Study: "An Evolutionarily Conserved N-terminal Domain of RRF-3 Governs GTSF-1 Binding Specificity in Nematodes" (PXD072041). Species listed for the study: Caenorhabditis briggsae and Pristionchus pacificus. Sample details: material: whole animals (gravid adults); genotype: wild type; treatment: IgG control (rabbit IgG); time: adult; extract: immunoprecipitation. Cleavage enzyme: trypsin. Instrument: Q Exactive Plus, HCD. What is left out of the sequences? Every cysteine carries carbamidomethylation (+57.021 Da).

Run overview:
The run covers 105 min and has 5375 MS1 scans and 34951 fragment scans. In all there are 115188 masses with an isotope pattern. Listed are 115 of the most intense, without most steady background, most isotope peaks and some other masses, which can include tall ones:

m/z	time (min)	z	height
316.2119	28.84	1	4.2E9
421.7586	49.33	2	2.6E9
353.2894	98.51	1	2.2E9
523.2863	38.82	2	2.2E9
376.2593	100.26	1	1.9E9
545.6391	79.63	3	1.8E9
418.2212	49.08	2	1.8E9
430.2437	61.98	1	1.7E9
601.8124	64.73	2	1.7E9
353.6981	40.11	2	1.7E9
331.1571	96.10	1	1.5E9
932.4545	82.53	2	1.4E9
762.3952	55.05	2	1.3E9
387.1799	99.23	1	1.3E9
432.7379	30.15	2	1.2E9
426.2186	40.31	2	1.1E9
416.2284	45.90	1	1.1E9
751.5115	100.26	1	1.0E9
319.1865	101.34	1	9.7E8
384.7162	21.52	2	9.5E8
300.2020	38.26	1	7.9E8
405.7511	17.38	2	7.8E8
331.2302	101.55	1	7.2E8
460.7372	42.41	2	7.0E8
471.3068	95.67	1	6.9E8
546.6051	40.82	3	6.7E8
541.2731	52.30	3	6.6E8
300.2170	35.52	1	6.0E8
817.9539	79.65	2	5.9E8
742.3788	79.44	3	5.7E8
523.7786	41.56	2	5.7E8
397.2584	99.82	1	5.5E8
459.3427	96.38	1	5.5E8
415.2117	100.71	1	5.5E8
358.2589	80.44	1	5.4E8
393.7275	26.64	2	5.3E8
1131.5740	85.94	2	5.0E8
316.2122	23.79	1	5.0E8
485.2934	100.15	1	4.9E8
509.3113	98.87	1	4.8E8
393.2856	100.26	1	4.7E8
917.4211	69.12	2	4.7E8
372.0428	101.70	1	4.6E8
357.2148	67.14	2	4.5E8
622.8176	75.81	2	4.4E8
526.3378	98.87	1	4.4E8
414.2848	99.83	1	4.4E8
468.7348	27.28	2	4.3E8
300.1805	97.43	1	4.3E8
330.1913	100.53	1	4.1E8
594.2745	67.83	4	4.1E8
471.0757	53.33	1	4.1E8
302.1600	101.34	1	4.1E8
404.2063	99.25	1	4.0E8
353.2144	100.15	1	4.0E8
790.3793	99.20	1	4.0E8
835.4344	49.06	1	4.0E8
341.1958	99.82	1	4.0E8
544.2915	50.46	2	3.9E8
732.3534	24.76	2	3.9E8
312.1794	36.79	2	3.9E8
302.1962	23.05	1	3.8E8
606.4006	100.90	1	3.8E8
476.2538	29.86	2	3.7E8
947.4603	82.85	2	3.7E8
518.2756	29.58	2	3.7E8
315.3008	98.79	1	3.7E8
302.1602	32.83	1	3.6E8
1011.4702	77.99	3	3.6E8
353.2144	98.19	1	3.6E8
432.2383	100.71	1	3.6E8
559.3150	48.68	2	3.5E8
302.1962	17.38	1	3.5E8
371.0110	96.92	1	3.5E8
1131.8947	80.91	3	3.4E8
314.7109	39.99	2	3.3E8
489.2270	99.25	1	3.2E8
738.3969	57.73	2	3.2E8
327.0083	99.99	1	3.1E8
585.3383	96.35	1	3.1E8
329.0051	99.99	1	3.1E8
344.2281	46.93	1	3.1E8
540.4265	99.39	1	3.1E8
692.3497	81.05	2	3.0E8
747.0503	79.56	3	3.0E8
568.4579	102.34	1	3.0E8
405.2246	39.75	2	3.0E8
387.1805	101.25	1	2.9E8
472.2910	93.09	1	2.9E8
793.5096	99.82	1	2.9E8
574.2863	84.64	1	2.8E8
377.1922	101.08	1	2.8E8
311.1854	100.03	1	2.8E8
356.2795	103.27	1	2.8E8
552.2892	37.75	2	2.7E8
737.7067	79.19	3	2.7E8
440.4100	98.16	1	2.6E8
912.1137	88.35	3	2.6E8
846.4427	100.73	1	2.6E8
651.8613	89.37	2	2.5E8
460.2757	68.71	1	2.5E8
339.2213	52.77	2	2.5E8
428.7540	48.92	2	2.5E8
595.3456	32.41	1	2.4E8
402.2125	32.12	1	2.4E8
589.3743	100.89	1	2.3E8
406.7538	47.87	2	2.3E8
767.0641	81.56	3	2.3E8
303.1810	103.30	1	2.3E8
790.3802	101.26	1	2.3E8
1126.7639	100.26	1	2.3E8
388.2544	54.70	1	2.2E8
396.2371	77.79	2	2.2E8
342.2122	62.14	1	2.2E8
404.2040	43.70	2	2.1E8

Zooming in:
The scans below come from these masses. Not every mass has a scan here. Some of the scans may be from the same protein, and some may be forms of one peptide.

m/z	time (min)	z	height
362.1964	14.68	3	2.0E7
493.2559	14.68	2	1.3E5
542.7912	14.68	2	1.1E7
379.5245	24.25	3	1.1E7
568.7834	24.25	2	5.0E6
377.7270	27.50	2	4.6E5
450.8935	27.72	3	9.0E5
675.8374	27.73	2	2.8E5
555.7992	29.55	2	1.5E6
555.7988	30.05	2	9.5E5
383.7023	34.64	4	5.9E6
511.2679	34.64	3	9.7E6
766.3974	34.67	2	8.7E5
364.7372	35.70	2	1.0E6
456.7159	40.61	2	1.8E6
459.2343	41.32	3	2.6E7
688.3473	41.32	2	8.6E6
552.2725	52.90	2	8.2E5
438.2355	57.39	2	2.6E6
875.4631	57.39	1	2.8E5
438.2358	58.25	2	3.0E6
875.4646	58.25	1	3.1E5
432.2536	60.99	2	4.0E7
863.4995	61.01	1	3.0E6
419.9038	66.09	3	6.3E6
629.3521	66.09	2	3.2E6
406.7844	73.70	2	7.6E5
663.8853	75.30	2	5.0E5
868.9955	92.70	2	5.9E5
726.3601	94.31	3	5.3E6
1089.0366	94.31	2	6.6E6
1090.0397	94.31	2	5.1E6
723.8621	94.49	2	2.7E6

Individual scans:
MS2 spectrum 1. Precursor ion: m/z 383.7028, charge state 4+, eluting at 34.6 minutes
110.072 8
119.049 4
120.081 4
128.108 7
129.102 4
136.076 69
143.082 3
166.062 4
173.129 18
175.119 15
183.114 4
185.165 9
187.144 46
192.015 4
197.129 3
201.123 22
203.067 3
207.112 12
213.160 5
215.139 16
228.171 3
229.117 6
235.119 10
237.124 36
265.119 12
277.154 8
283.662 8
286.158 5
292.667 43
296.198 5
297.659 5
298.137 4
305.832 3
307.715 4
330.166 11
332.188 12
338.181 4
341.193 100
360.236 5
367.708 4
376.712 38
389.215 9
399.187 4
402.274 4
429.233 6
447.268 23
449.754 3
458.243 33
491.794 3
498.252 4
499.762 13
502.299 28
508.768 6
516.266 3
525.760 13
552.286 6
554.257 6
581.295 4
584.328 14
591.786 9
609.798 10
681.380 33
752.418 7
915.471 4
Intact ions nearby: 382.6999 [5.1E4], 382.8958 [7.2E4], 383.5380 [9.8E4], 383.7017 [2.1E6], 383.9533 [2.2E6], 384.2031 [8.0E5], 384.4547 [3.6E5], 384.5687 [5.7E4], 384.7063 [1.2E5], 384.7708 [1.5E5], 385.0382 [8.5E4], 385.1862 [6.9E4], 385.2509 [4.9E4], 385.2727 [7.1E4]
Suggested sequence: VTLDSTYAPHSGKR (confident, 99%)
Marked peaks:
mz,ion
110.072,immonium H
136.076,immonium Y
173.129,a2
175.119,y1
183.114,b2-H2O
187.144,int. TL-CO
197.129,int. TL-H2O
201.123,b2
203.067,int. DS
215.139,int. TL
229.117,int. LD
235.119,int. PH
237.124,int. TY-CO
265.119,int. TY
283.662,y5-H2O^2
292.667,y5^2
296.198,b3-H2O
305.832,y8^3
330.166,int. TLD
332.188,y6-H2O^2
341.193,y6^2
360.236,y3
367.708,y7-H2O^2
376.712,y7^2
429.233,b4
447.268,y4
458.243,y8^2
498.252,b5-H2O
499.762,y9-H2O^2
508.768,y9^2
516.266,b5
552.286,y10^2
584.328,y5
609.798,y11^2
681.380,y6
752.418,y7

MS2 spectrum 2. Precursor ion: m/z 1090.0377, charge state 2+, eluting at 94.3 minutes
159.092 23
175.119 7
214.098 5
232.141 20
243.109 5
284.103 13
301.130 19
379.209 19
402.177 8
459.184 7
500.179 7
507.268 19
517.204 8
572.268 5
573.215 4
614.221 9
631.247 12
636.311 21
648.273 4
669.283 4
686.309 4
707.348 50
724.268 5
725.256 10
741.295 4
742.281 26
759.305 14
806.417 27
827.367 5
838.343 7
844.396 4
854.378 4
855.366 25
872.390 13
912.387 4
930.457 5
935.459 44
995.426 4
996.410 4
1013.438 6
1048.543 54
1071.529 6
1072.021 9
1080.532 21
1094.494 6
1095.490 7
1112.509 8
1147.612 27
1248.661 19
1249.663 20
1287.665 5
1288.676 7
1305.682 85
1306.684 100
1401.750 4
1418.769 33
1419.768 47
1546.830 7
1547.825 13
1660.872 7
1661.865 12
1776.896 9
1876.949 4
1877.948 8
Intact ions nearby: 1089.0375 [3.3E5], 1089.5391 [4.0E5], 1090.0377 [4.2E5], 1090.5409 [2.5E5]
Suggested sequence: WNTDNQLGTVIEVAEQFGR with an M+2 precursor (confident, 99%)
Marked peaks:
mz,ion
159.092,immonium W
175.119,y1
232.141,y2
243.109,int. NQ
284.103,b2-NH3
301.130,b2
379.209,y3
402.177,b3
459.184,int. TDNQ
500.179,b4-NH3
507.268,y4
517.204,b4
614.221,b5-NH3
631.247,b5
636.311,y5
707.348,y6
741.295,b6-H2O
742.281,b6-NH3
759.305,b6
806.417,y7
844.396,a7
854.378,b7-H2O
855.366,b7-NH3
872.390,b7
912.387,b8-NH3
930.457,y17-NH3^2
935.459,y8
1013.438,b9-NH3
1048.543,y9
1080.532,p-NH3^2
1112.509,b10-NH3
1147.612,y10
1248.661,y11
1249.663,y11 13C
1287.665,y12-H2O
1288.676,y12-H2O 13C
1305.682,y12
1306.684,y12 13C
1401.750,y13-NH3
1418.769,y13
1419.768,y13 13C
1546.830,y14
1547.825,y14 13C
1660.872,y15
1661.865,y15 13C
1876.949,y17
1877.948,y17 13C

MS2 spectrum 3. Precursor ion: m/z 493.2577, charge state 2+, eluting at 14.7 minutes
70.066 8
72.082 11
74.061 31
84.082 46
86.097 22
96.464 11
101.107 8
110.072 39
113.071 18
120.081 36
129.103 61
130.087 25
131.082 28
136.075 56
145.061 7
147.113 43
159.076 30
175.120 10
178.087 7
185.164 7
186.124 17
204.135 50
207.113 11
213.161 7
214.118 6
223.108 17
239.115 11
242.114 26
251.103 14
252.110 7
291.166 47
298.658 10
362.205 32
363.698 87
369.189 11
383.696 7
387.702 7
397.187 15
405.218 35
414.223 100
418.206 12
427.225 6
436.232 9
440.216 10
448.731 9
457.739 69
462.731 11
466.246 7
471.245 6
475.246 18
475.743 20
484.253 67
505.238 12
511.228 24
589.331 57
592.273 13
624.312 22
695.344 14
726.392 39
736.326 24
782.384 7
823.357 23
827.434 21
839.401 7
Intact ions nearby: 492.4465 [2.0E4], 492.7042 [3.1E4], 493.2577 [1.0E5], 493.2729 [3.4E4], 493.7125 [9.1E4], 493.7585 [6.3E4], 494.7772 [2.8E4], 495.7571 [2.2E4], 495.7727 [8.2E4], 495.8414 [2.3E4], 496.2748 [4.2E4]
Suggested sequence: ASTHNIASGK (confident, 99%)
Marked peaks:
mz,ion
74.061,immonium T
84.082,immonium K-NH3
86.097,immonium L/I
101.107,immonium K
110.072,immonium H
129.103,y1-H2O
130.087,y1-NH3
131.082,a2
145.061,int. SG
147.113,y1
159.076,b2
186.124,y2-H2O
204.135,y2
239.115,int. TH
242.114,b3-H2O
252.110,int. HN
291.166,y3
362.205,y4
363.698,y7^2
369.189,a4
397.187,b4
405.218,y8-H2O^2
414.223,y8^2
436.232,int. HNIA
448.731,y9-H2O^2
457.739,y9^2
484.253,p-H2O^2
511.228,b5
589.331,y6
624.312,b6
695.344,b7
726.392,y7
782.384,b8
827.434,y8
839.401,b9

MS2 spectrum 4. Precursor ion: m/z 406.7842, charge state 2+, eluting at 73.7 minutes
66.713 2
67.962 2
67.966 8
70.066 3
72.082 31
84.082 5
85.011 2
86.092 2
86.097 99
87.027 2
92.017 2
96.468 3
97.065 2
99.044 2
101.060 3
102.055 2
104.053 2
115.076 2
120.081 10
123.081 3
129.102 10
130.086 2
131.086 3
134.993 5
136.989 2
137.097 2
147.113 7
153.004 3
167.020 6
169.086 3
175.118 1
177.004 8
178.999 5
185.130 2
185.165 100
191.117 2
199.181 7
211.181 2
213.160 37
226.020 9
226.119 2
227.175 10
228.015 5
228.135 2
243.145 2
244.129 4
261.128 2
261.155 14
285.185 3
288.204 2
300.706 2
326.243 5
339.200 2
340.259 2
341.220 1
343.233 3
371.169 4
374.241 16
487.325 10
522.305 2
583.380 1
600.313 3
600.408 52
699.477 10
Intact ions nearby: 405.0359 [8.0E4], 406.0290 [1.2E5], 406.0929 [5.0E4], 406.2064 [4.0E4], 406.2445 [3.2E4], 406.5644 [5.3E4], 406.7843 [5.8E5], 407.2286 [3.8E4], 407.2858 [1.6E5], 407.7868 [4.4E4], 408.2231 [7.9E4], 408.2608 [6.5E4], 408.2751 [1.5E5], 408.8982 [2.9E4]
Suggested sequence: LVLLLNK (confident, 98%)
Marked peaks:
mz,ion
72.082,immonium V
84.082,immonium K-NH3
86.097,immonium L/I
129.102,y1-H2O
130.086,y1-NH3
147.113,y1
185.165,a2
199.181,int. LL-CO
213.160,b2
227.175,int. LL
228.135,int. LN
243.145,y2-H2O
244.129,y2-NH3
261.155,y2
300.706,y5^2
326.243,b3
340.259,int. LLL
341.220,int. LLN
374.241,y3
487.325,y4
583.380,y5-NH3
600.408,y5
699.477,y6

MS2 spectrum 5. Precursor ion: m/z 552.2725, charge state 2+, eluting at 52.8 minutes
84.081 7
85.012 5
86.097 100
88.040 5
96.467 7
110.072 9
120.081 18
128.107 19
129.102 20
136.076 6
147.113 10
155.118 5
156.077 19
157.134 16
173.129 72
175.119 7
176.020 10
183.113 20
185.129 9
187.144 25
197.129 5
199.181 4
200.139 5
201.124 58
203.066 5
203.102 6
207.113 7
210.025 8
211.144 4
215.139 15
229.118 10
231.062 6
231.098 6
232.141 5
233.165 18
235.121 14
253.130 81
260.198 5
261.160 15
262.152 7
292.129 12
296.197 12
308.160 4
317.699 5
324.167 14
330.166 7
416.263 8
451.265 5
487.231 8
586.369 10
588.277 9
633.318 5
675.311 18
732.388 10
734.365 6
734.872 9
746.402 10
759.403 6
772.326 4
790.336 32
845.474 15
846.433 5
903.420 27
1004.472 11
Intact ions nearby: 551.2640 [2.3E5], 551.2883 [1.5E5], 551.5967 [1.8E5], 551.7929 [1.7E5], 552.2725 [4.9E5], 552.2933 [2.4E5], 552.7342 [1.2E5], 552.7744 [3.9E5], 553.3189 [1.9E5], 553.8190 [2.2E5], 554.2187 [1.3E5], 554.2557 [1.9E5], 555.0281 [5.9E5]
Against scan 1, this peptide measures about 428.25 Da lighter. Recurring here: that scan's b2. Moved by the same mass: that scan's y5 to 156.077 (y1 here), y6 to 253.130 (y2 here), y7 to 324.167 (y3 here).
Suggested sequence: VTLDSTYAPH (confident, 99%)
Marked peaks:
mz,ion
86.097,immonium L/I
88.040,immonium D
110.072,immonium H
136.076,immonium Y
156.077,y1
173.129,a2
183.113,b2-H2O
187.144,int. TL-CO
197.129,int. TL-H2O
201.124,b2
203.066,int. DS
215.139,int. TL
229.118,int. LD
235.121,y2-H2O
253.130,y2
296.197,b3-H2O
324.167,y3
330.166,int. TLD
487.231,y4
588.277,y5
675.311,y6
772.326,y7-H2O
790.336,y7
903.420,y8
1004.472,y9

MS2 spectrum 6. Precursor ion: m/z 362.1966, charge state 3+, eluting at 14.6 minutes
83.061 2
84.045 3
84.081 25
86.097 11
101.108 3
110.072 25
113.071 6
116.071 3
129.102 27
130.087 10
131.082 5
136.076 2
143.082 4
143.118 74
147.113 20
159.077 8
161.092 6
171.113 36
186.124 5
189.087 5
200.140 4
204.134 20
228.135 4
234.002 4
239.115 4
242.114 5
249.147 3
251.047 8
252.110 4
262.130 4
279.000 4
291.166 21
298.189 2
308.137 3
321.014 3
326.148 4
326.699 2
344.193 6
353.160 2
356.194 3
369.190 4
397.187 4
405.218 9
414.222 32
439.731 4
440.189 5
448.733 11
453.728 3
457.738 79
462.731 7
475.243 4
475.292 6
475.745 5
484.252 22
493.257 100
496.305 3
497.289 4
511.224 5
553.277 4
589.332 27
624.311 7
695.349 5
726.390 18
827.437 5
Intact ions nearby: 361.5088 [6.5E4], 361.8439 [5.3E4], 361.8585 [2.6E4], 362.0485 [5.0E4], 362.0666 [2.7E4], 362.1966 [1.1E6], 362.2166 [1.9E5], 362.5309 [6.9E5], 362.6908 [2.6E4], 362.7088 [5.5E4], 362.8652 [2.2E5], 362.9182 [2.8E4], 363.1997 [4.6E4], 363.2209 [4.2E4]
Compared with scan 3, this peptide measures about 99.07 Da heavier. The two peak together, so the shorter may have broken off the longer in the ion source. Recurring here: scan 3's y1, y2, y3, y6, y7, y8, y8^2 and y9^2.
Suggested sequence: VASTHNIASGK (confident, 99%)
Marked peaks:
mz,ion
84.081,immonium K-NH3
86.097,immonium L/I
101.108,immonium K
110.072,immonium H
129.102,y1-H2O
130.087,y1-NH3
131.082,int. AS-CO
143.118,a2
147.113,y1
159.077,int. AS
161.092,int. ST-CO
171.113,b2
186.124,y2-H2O
189.087,int. ST
200.140,int. NI-CO
204.134,y2
228.135,int. NI
239.115,int. TH
252.110,int. HN
291.166,y3
308.137,int. STH-H2O
326.148,int. STH
344.193,y4-H2O
353.160,int. THN
356.194,p-H2O^3
405.218,y8-H2O^2
414.222,y8^2
440.189,int. STHN
448.733,y9-H2O^2
457.738,y9^2
475.292,y5
484.252,y10-H2O^2
493.257,y10^2
589.332,y6
726.390,y7
827.437,y8

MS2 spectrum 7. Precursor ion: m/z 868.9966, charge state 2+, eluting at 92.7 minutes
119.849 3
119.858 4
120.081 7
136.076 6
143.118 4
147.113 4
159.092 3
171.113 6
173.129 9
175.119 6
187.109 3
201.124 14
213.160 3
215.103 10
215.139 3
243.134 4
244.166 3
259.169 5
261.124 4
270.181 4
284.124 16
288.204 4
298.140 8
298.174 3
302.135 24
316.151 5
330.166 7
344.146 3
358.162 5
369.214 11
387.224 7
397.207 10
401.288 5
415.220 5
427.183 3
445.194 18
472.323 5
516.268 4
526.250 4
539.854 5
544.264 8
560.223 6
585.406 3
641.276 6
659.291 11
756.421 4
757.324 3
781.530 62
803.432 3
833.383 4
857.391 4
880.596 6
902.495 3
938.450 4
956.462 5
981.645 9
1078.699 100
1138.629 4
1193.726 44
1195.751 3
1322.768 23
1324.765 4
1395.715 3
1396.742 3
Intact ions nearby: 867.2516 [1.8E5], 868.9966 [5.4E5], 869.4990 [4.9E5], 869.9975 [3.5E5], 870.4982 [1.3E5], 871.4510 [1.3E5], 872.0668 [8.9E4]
Suggested sequence: VDSLEDPTVPVLAILR (confident, 99%)
Marked peaks:
mz,ion
173.129,int. SL-CO
175.119,y1
187.109,a2
201.124,int. SL
213.160,int. VL
215.103,b2
215.139,int. LE-CO
243.134,int. LE
284.124,b3-H2O
288.204,y2
298.140,int. DSL-H2O
298.174,int. PTV
302.135,b3
316.151,int. DSL
330.166,int. SLE
358.162,int. LED
387.224,a4
397.207,b4-H2O
401.288,y3
415.220,b4
445.194,int. DSLE
472.323,y4
516.268,a5
526.250,b5-H2O
539.854,y10^2
544.264,b5
585.406,y5
641.276,b6-H2O
659.291,b6
781.530,y7
857.391,b8
880.596,y8
938.450,b9-H2O
956.462,b9
981.645,y9
1078.699,y10
1193.726,y11
1322.768,y12

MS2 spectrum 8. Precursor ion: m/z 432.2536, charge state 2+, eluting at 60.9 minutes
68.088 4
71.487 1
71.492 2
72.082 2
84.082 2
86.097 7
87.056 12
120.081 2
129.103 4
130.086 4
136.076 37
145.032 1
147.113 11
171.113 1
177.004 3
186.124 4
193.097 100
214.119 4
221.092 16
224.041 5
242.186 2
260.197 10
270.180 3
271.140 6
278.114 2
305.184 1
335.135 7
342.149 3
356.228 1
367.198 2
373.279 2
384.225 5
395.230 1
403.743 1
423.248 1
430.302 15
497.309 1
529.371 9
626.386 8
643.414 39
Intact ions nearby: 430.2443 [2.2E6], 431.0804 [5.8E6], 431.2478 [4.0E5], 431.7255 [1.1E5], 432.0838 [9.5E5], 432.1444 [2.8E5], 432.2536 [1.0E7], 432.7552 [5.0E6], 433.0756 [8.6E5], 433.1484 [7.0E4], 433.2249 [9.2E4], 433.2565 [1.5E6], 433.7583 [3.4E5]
Suggested sequence: GYNVGLLK (confident, 99%)
Marked peaks:
mz,ion
72.082,immonium V
84.082,immonium K-NH3
86.097,immonium L/I
87.056,immonium N
129.103,y1-H2O
130.086,y1-NH3
136.076,immonium Y
147.113,y1
171.113,int. GL
186.124,int. NV-CO
193.097,a2
214.119,int. NV
221.092,b2
242.186,y2-H2O
260.197,y2
270.180,int. VGL
271.140,int. NVG
278.114,int. YN
335.135,b3
373.279,y3
384.225,int. NVGL
395.230,y7-NH3^2
403.743,y7^2
423.248,p-H2O^2
430.302,y4
529.371,y5
626.386,y6-NH3
643.414,y6

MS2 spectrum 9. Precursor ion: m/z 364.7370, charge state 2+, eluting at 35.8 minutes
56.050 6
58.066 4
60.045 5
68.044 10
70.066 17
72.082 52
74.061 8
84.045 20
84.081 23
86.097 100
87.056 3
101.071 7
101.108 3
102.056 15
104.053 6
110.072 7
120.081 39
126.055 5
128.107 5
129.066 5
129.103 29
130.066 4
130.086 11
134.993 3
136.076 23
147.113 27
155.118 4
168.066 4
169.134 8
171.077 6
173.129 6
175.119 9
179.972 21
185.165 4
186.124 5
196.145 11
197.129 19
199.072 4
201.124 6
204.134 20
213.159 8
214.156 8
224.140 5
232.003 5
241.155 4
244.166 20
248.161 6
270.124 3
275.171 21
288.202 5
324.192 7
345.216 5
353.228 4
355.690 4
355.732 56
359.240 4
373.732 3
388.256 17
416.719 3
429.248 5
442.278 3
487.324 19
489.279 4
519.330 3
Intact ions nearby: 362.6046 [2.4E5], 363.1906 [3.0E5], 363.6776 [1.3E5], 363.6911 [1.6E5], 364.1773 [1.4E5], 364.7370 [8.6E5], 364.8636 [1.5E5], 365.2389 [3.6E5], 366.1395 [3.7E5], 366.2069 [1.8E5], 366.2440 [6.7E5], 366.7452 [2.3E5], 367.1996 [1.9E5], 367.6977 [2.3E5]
Suggested sequence: QIVLAGK (probable, 90%)
Marked peaks:
mz,ion
72.082,immonium V
84.045,immonium Q-NH3
84.081,immonium K-NH3
86.097,immonium L/I
101.071,a1
101.108,immonium K
129.066,int. AG
129.103,y1-H2O
130.086,y1-NH3
147.113,y1
185.165,int. IV-CO
186.124,y2-H2O
204.134,y2
213.159,int. IV
214.156,a2
224.140,b2-H2O
244.166,y5^2
275.171,y3
324.192,b3-NH3
355.732,p-H2O^2
388.256,y4
487.324,y5

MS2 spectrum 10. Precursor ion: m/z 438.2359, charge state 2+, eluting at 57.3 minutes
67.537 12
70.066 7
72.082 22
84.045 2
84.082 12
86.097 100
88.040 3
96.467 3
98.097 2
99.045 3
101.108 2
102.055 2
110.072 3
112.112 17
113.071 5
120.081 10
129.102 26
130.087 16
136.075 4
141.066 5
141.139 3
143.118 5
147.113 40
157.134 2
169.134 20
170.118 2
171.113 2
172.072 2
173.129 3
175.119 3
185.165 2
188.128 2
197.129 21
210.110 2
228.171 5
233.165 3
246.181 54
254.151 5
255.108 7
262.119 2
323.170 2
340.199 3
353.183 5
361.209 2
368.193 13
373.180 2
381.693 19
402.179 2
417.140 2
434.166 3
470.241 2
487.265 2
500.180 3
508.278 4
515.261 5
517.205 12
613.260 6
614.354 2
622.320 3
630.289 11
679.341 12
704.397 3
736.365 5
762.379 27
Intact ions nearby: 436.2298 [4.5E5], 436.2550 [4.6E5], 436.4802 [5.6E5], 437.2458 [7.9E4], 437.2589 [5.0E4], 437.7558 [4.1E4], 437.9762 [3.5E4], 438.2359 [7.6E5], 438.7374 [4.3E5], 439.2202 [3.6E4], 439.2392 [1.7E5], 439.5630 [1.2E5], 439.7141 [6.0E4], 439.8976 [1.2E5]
Suggested sequence: (+26.02)-LGGNFDVK (probable, 85%)
Marked peaks:
mz,ion
72.082,immonium V
84.082,immonium K-NH3
86.097,immonium L/I
88.040,immonium D
101.108,immonium K
112.112,a1
120.081,immonium F
129.102,y1-H2O
130.087,y1-NH3
147.113,y1
169.134,a2
172.072,int. GN
197.129,b2
228.171,y2-H2O
246.181,y2
254.151,b3
262.119,int. NF
340.199,a4
361.209,y3
368.193,b4
434.166,int. GNFD
487.265,a5
508.278,y4
515.261,b5
613.260,b6-NH3
622.320,y5
630.289,b6
679.341,y6
736.365,y7

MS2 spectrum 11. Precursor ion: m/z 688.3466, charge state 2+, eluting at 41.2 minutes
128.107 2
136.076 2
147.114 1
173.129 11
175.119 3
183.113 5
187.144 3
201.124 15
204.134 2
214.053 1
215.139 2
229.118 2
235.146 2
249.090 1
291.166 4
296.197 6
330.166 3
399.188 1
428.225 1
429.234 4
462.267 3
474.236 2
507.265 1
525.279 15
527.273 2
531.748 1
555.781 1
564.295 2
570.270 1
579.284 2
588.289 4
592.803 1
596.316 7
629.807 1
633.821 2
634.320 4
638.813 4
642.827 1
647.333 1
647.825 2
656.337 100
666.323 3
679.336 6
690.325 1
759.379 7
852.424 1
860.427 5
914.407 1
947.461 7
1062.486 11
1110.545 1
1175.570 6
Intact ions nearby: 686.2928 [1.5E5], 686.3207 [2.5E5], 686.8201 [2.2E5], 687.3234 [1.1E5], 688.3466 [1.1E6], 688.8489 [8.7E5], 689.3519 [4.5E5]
Relative to scan 1, the neutral mass is about 156.10 Da lighter. Recurring here: scan 1's b2 and b4. Shifted by that mass: scan 1's y3 to 204.134 (y2 here), y4 to 291.166 (y3 here), y5 to 428.225 (y4 here), y6 to 525.279 (y5 here), y7 to 596.316 (y6 here).
Suggested sequence: VTLDSTYAPHSGK (confident, 99%)
Marked peaks:
mz,ion
136.076,immonium Y
147.114,y1
173.129,a2
183.113,b2-H2O
187.144,int. TL-CO
201.124,b2
204.134,y2
215.139,int. TL
229.118,int. LD
291.166,y3
296.197,b3-H2O
330.166,int. TLD
428.225,y4
429.234,b4
474.236,y9^2
507.265,y5-H2O
525.279,y5
531.748,y10^2
579.284,y6-NH3
588.289,y11^2
596.316,y6
629.807,y12-H2O^2
638.813,y12^2
679.336,p-H2O^2
759.379,y7
860.427,y8
947.461,y9
1062.486,y10
1175.570,y11

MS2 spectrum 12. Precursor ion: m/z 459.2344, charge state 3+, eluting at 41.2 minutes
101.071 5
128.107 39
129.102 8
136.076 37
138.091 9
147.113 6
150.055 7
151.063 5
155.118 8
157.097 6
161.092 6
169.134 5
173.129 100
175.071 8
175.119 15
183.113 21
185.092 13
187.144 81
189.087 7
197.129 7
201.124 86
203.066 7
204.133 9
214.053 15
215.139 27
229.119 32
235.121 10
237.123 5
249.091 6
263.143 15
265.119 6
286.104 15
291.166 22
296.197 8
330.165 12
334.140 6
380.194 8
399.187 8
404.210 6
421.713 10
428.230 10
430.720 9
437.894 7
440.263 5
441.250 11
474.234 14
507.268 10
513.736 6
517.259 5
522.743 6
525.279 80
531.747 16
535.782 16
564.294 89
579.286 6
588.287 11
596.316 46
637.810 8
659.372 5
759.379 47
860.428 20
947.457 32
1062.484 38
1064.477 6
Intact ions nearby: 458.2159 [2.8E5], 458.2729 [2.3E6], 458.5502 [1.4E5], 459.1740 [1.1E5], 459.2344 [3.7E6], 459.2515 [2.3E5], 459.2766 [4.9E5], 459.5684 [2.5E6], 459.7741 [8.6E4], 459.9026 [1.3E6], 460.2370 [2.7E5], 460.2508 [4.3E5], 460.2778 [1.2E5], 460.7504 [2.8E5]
Same neutral mass as scan 11, at another charge and at about the same time. Shared peaks include scan 11's y6, y7, y8, y9, y9^2, y10, y10^2 and y11^2.
Suggested sequence: VTLDSTYAPHSGK (confident, 99%)
Marked peaks:
mz,ion
129.102,y1-H2O
136.076,immonium Y
147.113,y1
161.092,int. ST-CO
173.129,a2
175.071,int. DS-CO
183.113,b2-H2O
187.144,int. TL-CO
189.087,int. ST
197.129,int. TL-H2O
201.124,b2
203.066,int. DS
204.133,y2
215.139,int. TL
229.119,int. LD
235.121,int. PH
237.123,int. TY-CO
263.143,y5^2
265.119,int. TY
291.166,y3
296.197,b3-H2O
330.165,int. TLD
380.194,y7^2
421.713,y8-H2O^2
428.230,y4
430.720,y8^2
474.234,y9^2
507.268,y5-H2O
522.743,y10-H2O^2
525.279,y5
531.747,y10^2
579.286,y6-NH3
588.287,y11^2
596.316,y6
759.379,y7
860.428,y8
947.457,y9
1062.484,y10

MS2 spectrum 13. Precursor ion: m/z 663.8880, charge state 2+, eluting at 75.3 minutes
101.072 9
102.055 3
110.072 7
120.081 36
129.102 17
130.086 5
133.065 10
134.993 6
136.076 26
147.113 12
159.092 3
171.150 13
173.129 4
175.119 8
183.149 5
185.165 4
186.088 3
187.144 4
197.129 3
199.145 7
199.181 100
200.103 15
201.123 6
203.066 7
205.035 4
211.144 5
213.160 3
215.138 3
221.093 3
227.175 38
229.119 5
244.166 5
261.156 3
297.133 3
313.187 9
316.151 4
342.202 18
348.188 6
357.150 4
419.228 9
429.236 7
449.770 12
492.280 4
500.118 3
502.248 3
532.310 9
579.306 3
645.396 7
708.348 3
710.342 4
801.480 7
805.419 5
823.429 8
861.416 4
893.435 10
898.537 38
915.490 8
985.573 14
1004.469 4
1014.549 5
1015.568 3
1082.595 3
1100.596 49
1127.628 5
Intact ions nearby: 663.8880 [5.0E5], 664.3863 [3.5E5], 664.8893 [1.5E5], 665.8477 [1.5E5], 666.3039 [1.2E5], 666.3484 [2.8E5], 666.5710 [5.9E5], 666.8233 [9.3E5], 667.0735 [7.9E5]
Suggested sequence: LIDSPGVILASNK (confident, 99%)
Marked peaks:
mz,ion
129.102,y1-H2O
130.086,y1-NH3
147.113,y1
185.165,int. VI-CO
199.181,a2
201.123,int. ID-CO
203.066,int. DS
213.160,int. VI
227.175,b2
229.119,int. ID
261.156,y2
316.151,int. IDS
342.202,b3
348.188,y3
419.228,y4
429.236,b4
449.770,y9^2
532.310,y5
645.396,y6
801.480,y8
898.537,y9
985.573,y10
1082.595,y11-H2O
1100.596,y11

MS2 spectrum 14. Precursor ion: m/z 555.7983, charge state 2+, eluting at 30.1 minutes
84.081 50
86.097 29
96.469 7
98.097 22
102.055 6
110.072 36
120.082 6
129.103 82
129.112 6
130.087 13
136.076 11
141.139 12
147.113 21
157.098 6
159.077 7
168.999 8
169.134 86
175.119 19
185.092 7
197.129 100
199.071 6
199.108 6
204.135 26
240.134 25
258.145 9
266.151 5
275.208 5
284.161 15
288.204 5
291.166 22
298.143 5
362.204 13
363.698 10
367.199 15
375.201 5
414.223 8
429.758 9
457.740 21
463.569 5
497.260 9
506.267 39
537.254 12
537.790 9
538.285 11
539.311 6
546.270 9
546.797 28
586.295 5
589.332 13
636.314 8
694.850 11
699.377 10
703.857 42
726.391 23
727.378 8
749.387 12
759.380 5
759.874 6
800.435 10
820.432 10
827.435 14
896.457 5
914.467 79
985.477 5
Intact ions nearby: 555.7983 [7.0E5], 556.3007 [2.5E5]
Suggested sequence: (+26.02)-VASTHNIASGK (unlikely, 35%)
Marked peaks:
mz,ion
84.081,immonium K-NH3
86.097,immonium L/I
98.097,a1
110.072,immonium H
129.103,y1-H2O
130.087,y1-NH3
147.113,y1
159.077,int. AS
169.134,a2
197.129,b2
204.135,y2
266.151,b3-H2O
284.161,b3
291.166,y3
362.204,y4
363.698,y7^2
367.199,b4-H2O
375.201,b7^2
414.223,y8^2
457.740,y9^2
546.797,p-H2O^2
589.332,y6
636.314,b6
726.391,y7
820.432,b8
827.435,y8
896.457,y9-H2O
914.467,y9

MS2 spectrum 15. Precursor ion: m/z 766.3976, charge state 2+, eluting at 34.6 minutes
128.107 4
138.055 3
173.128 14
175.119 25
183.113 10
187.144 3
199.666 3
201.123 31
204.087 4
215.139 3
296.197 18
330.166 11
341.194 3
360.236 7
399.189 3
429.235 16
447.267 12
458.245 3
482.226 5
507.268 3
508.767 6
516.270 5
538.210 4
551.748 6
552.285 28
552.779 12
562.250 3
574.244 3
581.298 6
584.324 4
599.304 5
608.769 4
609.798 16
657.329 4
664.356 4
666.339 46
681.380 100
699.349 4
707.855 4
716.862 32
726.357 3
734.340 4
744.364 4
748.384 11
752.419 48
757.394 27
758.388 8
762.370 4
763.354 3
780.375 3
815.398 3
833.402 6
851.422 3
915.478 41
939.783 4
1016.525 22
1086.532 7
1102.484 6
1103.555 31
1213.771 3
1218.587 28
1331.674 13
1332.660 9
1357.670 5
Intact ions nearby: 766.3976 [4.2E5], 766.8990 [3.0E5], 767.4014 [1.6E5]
Same neutral mass as scan 1, in a different charge state and at about the same time. Shared peaks include that scan's y4, y5, y6, y7, y8^2, y9^2, y10^2 and y11^2.
Suggested sequence: VTLDSTYAPHSGKR (confident, 99%)
Marked peaks:
mz,ion
173.128,a2
175.119,y1
183.113,b2-H2O
187.144,int. TL-CO
201.123,b2
215.139,int. TL
296.197,b3-H2O
330.166,int. TLD
360.236,y3
429.235,b4
447.267,y4
458.245,y8^2
507.268,int. PHSGK
508.767,y9^2
516.270,b5
552.285,y10^2
584.324,y5
599.304,b6-H2O
609.798,y11^2
657.329,y12-H2O^2
664.356,y6-NH3
666.339,y12^2
681.380,y6
707.855,y13-H2O^2
716.862,y13^2
752.419,y7
757.394,p-H2O^2
762.370,b7-H2O
780.375,b7
833.402,b8-H2O
851.422,b8
915.478,y8
1016.525,y9
1086.532,y10-NH3
1103.555,y10
1218.587,y11
1331.674,y12
1357.670,b13

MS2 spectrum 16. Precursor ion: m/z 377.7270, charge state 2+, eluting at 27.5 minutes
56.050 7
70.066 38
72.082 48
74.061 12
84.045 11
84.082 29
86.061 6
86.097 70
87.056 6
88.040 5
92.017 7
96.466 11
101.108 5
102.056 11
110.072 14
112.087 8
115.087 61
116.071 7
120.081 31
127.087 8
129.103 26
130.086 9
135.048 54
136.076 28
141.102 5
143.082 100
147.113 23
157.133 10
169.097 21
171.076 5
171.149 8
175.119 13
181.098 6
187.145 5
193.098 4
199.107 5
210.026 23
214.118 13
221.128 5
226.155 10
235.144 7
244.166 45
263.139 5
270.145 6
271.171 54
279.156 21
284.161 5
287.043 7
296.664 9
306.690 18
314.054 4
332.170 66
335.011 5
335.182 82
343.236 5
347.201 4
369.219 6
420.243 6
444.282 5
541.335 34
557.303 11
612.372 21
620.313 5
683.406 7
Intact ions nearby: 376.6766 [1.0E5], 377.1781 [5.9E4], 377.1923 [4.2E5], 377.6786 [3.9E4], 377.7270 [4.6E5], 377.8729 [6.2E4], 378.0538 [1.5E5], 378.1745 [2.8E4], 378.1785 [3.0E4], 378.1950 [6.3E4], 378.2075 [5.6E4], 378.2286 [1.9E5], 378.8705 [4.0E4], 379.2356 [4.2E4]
Suggested sequence: AAAPTVPK (confident, 99%)
Marked peaks:
mz,ion
70.066,immonium P
72.082,immonium V
74.061,immonium T
84.082,immonium K-NH3
101.108,immonium K
115.087,a2
129.103,y1-H2O
130.086,y1-NH3
141.102,int. AP-CO
143.082,b2
147.113,y1
169.097,int. AP
181.098,int. PT-H2O
199.107,int. PT
214.118,b3
226.155,y2-H2O
244.166,y2
270.145,int. APT
271.171,y5^2
306.690,y6^2
343.236,y3
444.282,y4
541.335,y5
612.372,y6
683.406,y7

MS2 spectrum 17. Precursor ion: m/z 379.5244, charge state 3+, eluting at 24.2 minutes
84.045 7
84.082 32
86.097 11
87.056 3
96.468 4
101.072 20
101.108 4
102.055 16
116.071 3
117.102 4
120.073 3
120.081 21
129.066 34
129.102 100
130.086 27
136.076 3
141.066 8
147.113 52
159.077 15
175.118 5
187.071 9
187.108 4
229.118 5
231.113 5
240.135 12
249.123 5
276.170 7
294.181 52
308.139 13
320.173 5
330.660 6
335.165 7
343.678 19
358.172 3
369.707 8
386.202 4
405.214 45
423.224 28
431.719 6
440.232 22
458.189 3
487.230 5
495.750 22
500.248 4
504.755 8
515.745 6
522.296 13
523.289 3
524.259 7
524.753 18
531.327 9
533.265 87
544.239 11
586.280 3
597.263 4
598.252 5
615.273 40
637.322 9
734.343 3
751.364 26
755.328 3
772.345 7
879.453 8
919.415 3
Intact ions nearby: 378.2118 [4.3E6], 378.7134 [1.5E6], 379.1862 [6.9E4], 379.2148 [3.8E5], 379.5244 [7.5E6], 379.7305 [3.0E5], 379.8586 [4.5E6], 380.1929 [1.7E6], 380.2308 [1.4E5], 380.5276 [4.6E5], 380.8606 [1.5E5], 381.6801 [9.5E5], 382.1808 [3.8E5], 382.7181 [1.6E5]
Suggested sequence: AGEKNDVEFK (confident, 99%)
Marked peaks:
mz,ion
84.045,immonium E-H2O
84.082,immonium K-NH3
87.056,immonium N
101.072,a2
101.108,immonium K
102.055,immonium E
120.081,immonium F
129.066,b2
129.102,y1-H2O
130.086,y1-NH3
147.113,y1
159.077,int. GE-CO
187.071,int. GE
229.118,int. VE
276.170,y2-H2O
294.181,y2
308.139,b6^2
358.172,int. KND
386.202,b4
405.214,y3-H2O
423.224,y3
431.719,y7-NH3^2
440.232,y7^2
458.189,int. NDVE
495.750,y8-H2O^2
500.248,b5
504.755,y8^2
522.296,y4
524.259,y9-H2O^2
524.753,y9-NH3^2
533.265,y9^2
597.263,b6-H2O
598.252,b6-NH3
615.273,b6
637.322,y5
734.343,y6-NH3
751.364,y6
879.453,y7

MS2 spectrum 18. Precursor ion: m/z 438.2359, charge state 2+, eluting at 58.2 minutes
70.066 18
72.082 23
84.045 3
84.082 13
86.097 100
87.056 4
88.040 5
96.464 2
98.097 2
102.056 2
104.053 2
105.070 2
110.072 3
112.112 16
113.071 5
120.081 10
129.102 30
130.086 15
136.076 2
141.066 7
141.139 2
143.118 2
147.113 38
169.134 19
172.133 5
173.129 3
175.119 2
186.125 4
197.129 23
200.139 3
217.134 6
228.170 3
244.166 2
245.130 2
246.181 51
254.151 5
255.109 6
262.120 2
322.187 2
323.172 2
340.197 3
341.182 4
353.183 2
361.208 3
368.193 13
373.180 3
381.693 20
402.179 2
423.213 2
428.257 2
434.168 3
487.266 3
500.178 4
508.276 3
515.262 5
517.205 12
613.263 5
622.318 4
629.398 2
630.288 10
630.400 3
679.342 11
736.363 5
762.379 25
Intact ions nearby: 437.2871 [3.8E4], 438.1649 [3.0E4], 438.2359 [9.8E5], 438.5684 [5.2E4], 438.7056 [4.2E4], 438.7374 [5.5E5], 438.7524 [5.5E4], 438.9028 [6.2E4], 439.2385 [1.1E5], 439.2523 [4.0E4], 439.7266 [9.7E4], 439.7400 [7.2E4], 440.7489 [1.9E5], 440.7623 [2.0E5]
The same precursor as scan 10. Recurring here: that scan's b6, y1, y2, y3, y4, y5, y6 and y7.
Suggested sequence: (+26.02)-LGGNFDVK (probable, 85%)
Marked peaks:
mz,ion
72.082,immonium V
84.082,immonium K-NH3
86.097,immonium L/I
87.056,immonium N
88.040,immonium D
112.112,a1
120.081,immonium F
129.102,y1-H2O
130.086,y1-NH3
147.113,y1
169.134,a2
197.129,b2
228.170,y2-H2O
246.181,y2
254.151,b3
262.120,int. NF
340.197,a4
361.208,y3
368.193,b4
434.168,int. GNFD
487.266,a5
508.276,y4
515.262,b5
613.263,b6-NH3
622.318,y5
630.288,b6
679.342,y6
736.363,y7

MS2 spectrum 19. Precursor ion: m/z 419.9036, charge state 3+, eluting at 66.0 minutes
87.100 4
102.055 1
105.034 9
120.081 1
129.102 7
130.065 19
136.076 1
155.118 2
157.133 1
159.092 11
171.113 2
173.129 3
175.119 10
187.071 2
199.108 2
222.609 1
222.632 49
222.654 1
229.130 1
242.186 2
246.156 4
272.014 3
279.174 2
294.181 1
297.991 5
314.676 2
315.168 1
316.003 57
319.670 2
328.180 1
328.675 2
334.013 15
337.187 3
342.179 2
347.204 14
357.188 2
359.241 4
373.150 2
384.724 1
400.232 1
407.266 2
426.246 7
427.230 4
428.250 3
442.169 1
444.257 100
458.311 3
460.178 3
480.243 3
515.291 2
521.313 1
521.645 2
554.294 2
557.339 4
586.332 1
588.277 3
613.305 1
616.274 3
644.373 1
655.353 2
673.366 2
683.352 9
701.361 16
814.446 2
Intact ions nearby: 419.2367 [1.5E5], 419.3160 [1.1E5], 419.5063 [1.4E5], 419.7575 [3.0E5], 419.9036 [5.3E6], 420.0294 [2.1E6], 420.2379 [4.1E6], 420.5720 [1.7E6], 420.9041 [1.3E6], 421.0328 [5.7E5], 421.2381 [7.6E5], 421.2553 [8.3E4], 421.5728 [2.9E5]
Suggested sequence: LKADWSLPTAR (confident, 99%)
Marked peaks:
mz,ion
159.092,immonium W
171.113,int. PT-CO
175.119,y1
187.071,int. AD
199.108,int. PT
222.632,y4^2
229.130,y2-NH3
242.186,b2
246.156,y2
279.174,y5^2
315.168,int. KAD
342.179,b6-H2O^2
347.204,y3
373.150,int. ADW
426.246,y4-H2O
427.230,y4-NH3
428.250,b4
444.257,y4
557.339,y5
644.373,y6
673.366,a6
683.352,b6-H2O
701.361,b6
814.446,b7

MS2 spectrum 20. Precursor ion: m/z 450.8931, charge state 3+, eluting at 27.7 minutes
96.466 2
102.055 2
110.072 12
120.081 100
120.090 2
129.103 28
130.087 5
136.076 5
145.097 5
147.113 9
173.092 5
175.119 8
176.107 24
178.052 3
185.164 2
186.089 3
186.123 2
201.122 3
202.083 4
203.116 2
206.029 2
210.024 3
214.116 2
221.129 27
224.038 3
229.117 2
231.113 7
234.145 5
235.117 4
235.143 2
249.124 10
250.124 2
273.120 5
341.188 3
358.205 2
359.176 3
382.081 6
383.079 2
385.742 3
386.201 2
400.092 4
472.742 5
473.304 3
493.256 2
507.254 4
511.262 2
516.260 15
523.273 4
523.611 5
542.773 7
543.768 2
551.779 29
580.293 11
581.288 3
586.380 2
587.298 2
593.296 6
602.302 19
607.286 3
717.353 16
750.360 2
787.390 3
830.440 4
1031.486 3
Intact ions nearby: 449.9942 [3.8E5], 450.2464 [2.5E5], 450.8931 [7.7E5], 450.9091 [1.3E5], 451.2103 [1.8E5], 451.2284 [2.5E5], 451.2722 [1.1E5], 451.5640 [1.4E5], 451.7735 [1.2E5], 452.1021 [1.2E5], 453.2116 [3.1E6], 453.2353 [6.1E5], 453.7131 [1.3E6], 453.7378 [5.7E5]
Suggested sequence: FTASNIHSASTSK (confident, 99%)
Marked peaks:
mz,ion
110.072,immonium H
120.081,immonium F
129.103,y1-H2O
130.087,y1-NH3
145.097,int. TA-CO
147.113,y1
173.092,int. TA
202.083,int. SN
221.129,a2
231.113,b2-H2O
234.145,y2
249.124,b2
273.120,int. ASN
359.176,y7^2
386.201,int. ASNI
472.742,y9^2
507.254,y10-H2O^2
516.260,y10^2
542.773,y11-H2O^2
551.779,y11^2
580.293,y6
593.296,y12-H2O^2
602.302,y12^2
717.353,y7
830.440,y8

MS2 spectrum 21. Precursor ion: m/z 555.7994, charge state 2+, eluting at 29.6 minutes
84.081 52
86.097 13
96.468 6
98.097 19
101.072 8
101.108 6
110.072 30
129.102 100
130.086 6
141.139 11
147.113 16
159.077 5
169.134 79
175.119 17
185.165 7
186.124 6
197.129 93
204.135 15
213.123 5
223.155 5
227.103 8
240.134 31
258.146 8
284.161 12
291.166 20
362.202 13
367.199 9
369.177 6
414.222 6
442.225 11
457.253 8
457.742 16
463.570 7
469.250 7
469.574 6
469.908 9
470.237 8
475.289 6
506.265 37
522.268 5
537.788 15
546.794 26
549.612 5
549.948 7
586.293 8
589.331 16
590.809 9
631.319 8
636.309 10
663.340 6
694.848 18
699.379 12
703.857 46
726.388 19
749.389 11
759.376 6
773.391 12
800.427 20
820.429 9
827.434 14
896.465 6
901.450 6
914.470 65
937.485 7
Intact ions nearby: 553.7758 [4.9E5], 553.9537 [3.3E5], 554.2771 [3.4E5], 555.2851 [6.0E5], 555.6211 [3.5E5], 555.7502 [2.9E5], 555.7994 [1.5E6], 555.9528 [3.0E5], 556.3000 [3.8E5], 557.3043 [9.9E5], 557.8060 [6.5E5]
Suggested sequence: (+26.02)-VASTHNIASGK (possible, 40%)
Marked peaks:
mz,ion
84.081,immonium K-NH3
86.097,immonium L/I
98.097,a1
101.108,immonium K
110.072,immonium H
129.102,y1-H2O
130.086,y1-NH3
147.113,y1
159.077,int. AS
169.134,a2
186.124,y2-H2O
197.129,b2
204.135,y2
284.161,b3
291.166,y3
362.202,y4
367.199,b4-H2O
414.222,y8^2
457.742,y9^2
475.289,y5
522.268,b5
546.794,p-H2O^2
589.331,y6
636.309,b6
726.388,y7
749.389,b7
820.429,b8
827.434,y8
896.465,y9-H2O
914.470,y9

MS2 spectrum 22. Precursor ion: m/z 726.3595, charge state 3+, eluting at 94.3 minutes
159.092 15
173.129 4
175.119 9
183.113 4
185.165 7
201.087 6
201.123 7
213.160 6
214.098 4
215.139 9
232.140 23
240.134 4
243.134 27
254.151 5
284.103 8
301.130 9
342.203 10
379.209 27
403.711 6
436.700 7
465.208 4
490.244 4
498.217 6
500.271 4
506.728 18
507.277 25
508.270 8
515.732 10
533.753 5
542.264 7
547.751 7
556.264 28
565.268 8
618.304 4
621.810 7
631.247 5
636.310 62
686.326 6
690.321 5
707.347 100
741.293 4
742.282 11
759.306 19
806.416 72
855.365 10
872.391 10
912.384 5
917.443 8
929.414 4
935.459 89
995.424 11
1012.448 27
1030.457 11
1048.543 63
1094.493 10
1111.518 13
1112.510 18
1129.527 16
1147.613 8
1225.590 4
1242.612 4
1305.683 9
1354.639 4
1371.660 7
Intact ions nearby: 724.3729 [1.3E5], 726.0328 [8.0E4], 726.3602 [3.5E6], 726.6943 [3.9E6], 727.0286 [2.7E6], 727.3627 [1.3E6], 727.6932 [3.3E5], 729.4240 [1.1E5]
Suggested sequence: WNTDNQLGTVIEVAEQFGR (confident, 99%)
Marked peaks:
mz,ion
159.092,immonium W
173.129,int. TV-CO
175.119,y1
183.113,int. TV-H2O
185.165,int. VI-CO
201.087,int. AE
201.123,int. TV
213.160,int. VI
215.139,int. IE-CO
232.140,y2
243.134,int. IE
284.103,b2-NH3
301.130,b2
342.203,int. VIE
379.209,y3
403.711,y7^2
490.244,y4-NH3
618.304,y5-H2O
631.247,b5
636.310,y5
690.321,y6-NH3
707.347,y6
741.293,b6-H2O
742.282,b6-NH3
759.306,b6
806.416,y7
855.365,b7-NH3
872.391,b7
912.384,b8-NH3
917.443,y8-H2O
929.414,b8
935.459,y8
1012.448,b9-H2O
1030.457,b9
1048.543,y9
1111.518,b10-H2O
1112.510,b10-NH3
1129.527,b10
1147.613,y10
1225.590,b11-NH3
1242.612,b11
1305.683,y12
1354.639,b12-NH3
1371.660,b12

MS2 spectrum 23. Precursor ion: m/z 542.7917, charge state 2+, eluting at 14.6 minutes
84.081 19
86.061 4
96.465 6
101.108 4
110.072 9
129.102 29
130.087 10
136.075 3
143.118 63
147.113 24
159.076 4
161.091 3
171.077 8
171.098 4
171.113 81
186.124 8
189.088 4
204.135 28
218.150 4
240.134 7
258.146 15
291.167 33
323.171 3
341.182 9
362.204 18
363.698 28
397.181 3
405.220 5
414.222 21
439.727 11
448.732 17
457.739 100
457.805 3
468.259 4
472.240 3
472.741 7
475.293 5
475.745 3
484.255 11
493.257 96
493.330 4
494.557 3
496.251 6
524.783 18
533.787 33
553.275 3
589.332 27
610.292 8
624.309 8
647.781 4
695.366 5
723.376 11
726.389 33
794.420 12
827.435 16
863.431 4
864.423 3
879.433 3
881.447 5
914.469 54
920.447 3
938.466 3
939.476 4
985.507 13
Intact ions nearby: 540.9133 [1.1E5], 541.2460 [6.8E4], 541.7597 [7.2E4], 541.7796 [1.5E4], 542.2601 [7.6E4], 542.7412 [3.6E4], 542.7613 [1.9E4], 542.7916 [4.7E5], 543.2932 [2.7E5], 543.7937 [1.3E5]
The same neutral mass as scan 6, in a different charge state and at about the same time. Recurring here: that scan's y3, y5, y6, y7, y8, y8^2, y9^2 and y10^2.
Suggested sequence: VASTHNIASGK (confident, 99%)
Marked peaks:
mz,ion
84.081,immonium K-NH3
101.108,immonium K
110.072,immonium H
129.102,y1-H2O
130.087,y1-NH3
143.118,a2
147.113,y1
159.076,int. AS
161.091,int. ST-CO
171.077,int. ST-H2O
171.113,b2
186.124,y2-H2O
189.088,int. ST
204.135,y2
240.134,b3-H2O
258.146,b3
291.167,y3
341.182,b4-H2O
362.204,y4
363.698,y7^2
397.181,int. ASTH
405.220,y8-H2O^2
414.222,y8^2
448.732,y9-H2O^2
457.739,y9^2
468.259,a5
475.293,y5
484.255,y10-H2O^2
493.257,y10^2
496.251,b5
533.787,p-H2O^2
589.332,y6
610.292,b6
723.376,b7
726.389,y7
794.420,b8
827.435,y8
863.431,b9-H2O
864.423,b9-NH3
881.447,b9
914.469,y9
938.466,b10
939.476,b10 13C
985.507,y10

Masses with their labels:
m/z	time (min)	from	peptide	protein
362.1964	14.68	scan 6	VASTHNIASGK	Vdac-1 (A0A2A6BH84)
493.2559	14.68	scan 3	ASTHNIASGK	Vdac-1 (A0A2A6BH84)
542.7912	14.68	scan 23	VASTHNIASGK	Vdac-1 (A0A2A6BH84)
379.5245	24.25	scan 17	AGEKNDVEFK	Vdac-1 (A0A2A6BH84)
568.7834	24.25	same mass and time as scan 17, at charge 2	AGEKNDVEFK	Vdac-1 (A0A2A6BH84)
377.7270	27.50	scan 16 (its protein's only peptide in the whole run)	AAAPTVPK	Uncharacterized protein (A0A2A6BZZ1) (rests on one peptide)
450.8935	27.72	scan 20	FTASNIHSASTSK	Nst-1 (A0A2A6CT38)
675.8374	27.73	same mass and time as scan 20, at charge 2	FTASNIHSASTSK	Nst-1 (A0A2A6CT38)
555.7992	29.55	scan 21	(+26.02)-VASTHNIASGK (only a guess)	Vdac-1 (A0A2A6BH84), if the peptide is right
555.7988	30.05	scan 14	(+26.02)-VASTHNIASGK (only a guess)	Vdac-1 (A0A2A6BH84), if the peptide is right
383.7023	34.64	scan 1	VTLDSTYAPHSGKR	Vdac-1 (A0A2A6BH84)
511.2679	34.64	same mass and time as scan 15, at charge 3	VTLDSTYAPHSGKR	Vdac-1 (A0A2A6BH84)
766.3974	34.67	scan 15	VTLDSTYAPHSGKR	Vdac-1 (A0A2A6BH84)
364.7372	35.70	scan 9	QIVLAGK	Nst-1 (A0A2A6CT38)
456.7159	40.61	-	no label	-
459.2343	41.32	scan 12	VTLDSTYAPHSGK	Vdac-1 (A0A2A6BH84)
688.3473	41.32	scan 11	VTLDSTYAPHSGK	Vdac-1 (A0A2A6BH84)
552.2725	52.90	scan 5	VTLDSTYAPH	Vdac-1 (A0A2A6BH84)
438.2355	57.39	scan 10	(+26.02)-LGGNFDVK	Vdac-1 (A0A2A6BH84)
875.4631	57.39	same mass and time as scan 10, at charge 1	(+26.02)-LGGNFDVK	Vdac-1 (A0A2A6BH84)
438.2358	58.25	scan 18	(+26.02)-LGGNFDVK	Vdac-1 (A0A2A6BH84)
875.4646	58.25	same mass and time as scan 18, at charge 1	(+26.02)-LGGNFDVK	Vdac-1 (A0A2A6BH84)
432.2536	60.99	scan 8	GYNVGLLK	Vdac-1 (A0A2A6BH84)
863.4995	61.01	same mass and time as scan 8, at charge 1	GYNVGLLK	Vdac-1 (A0A2A6BH84)
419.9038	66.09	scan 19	LKADWSLPTAR	Vdac-1 (A0A2A6BH84)
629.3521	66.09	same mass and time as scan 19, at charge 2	LKADWSLPTAR	Vdac-1 (A0A2A6BH84)
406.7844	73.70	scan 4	LVLLLNK	Nst-1 (A0A2A6CT38)
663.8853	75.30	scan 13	LIDSPGVILASNK	Nst-1 (A0A2A6CT38)
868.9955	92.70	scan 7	VDSLEDPTVPVLAILR	Nst-1 (A0A2A6CT38)
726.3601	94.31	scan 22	WNTDNQLGTVIEVAEQFGR	Vdac-1 (A0A2A6BH84)
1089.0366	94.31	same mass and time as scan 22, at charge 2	WNTDNQLGTVIEVAEQFGR	Vdac-1 (A0A2A6BH84)
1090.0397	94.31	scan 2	WNTDNQLGTVIEVAEQFGR with an M+2 precursor	Vdac-1 (A0A2A6BH84)
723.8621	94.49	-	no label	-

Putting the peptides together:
- Scans 1, 2, 3, 5, 6, 8, 10, 11, 12, 15, 17, 18, 19, 22 and 23: 10 peptides of Vdac-1 (WBGene00091110, A0A2A6BH84, Pristionchus pacificus). These scans cover residues 20-27, 34-62, 136-154, 158-171 and 175-185 of its 343 residues. Scans 14 and 21 may belong here too.
- Scans 4, 7, 9, 13 and 20: 5 peptides of Nst-1 (WBGene00105824, A0A2A6CT38, Pristionchus pacificus). These scans cover residues 169-175, 177-183, 222-234, 306-318 and 333-348 of its 496 residues.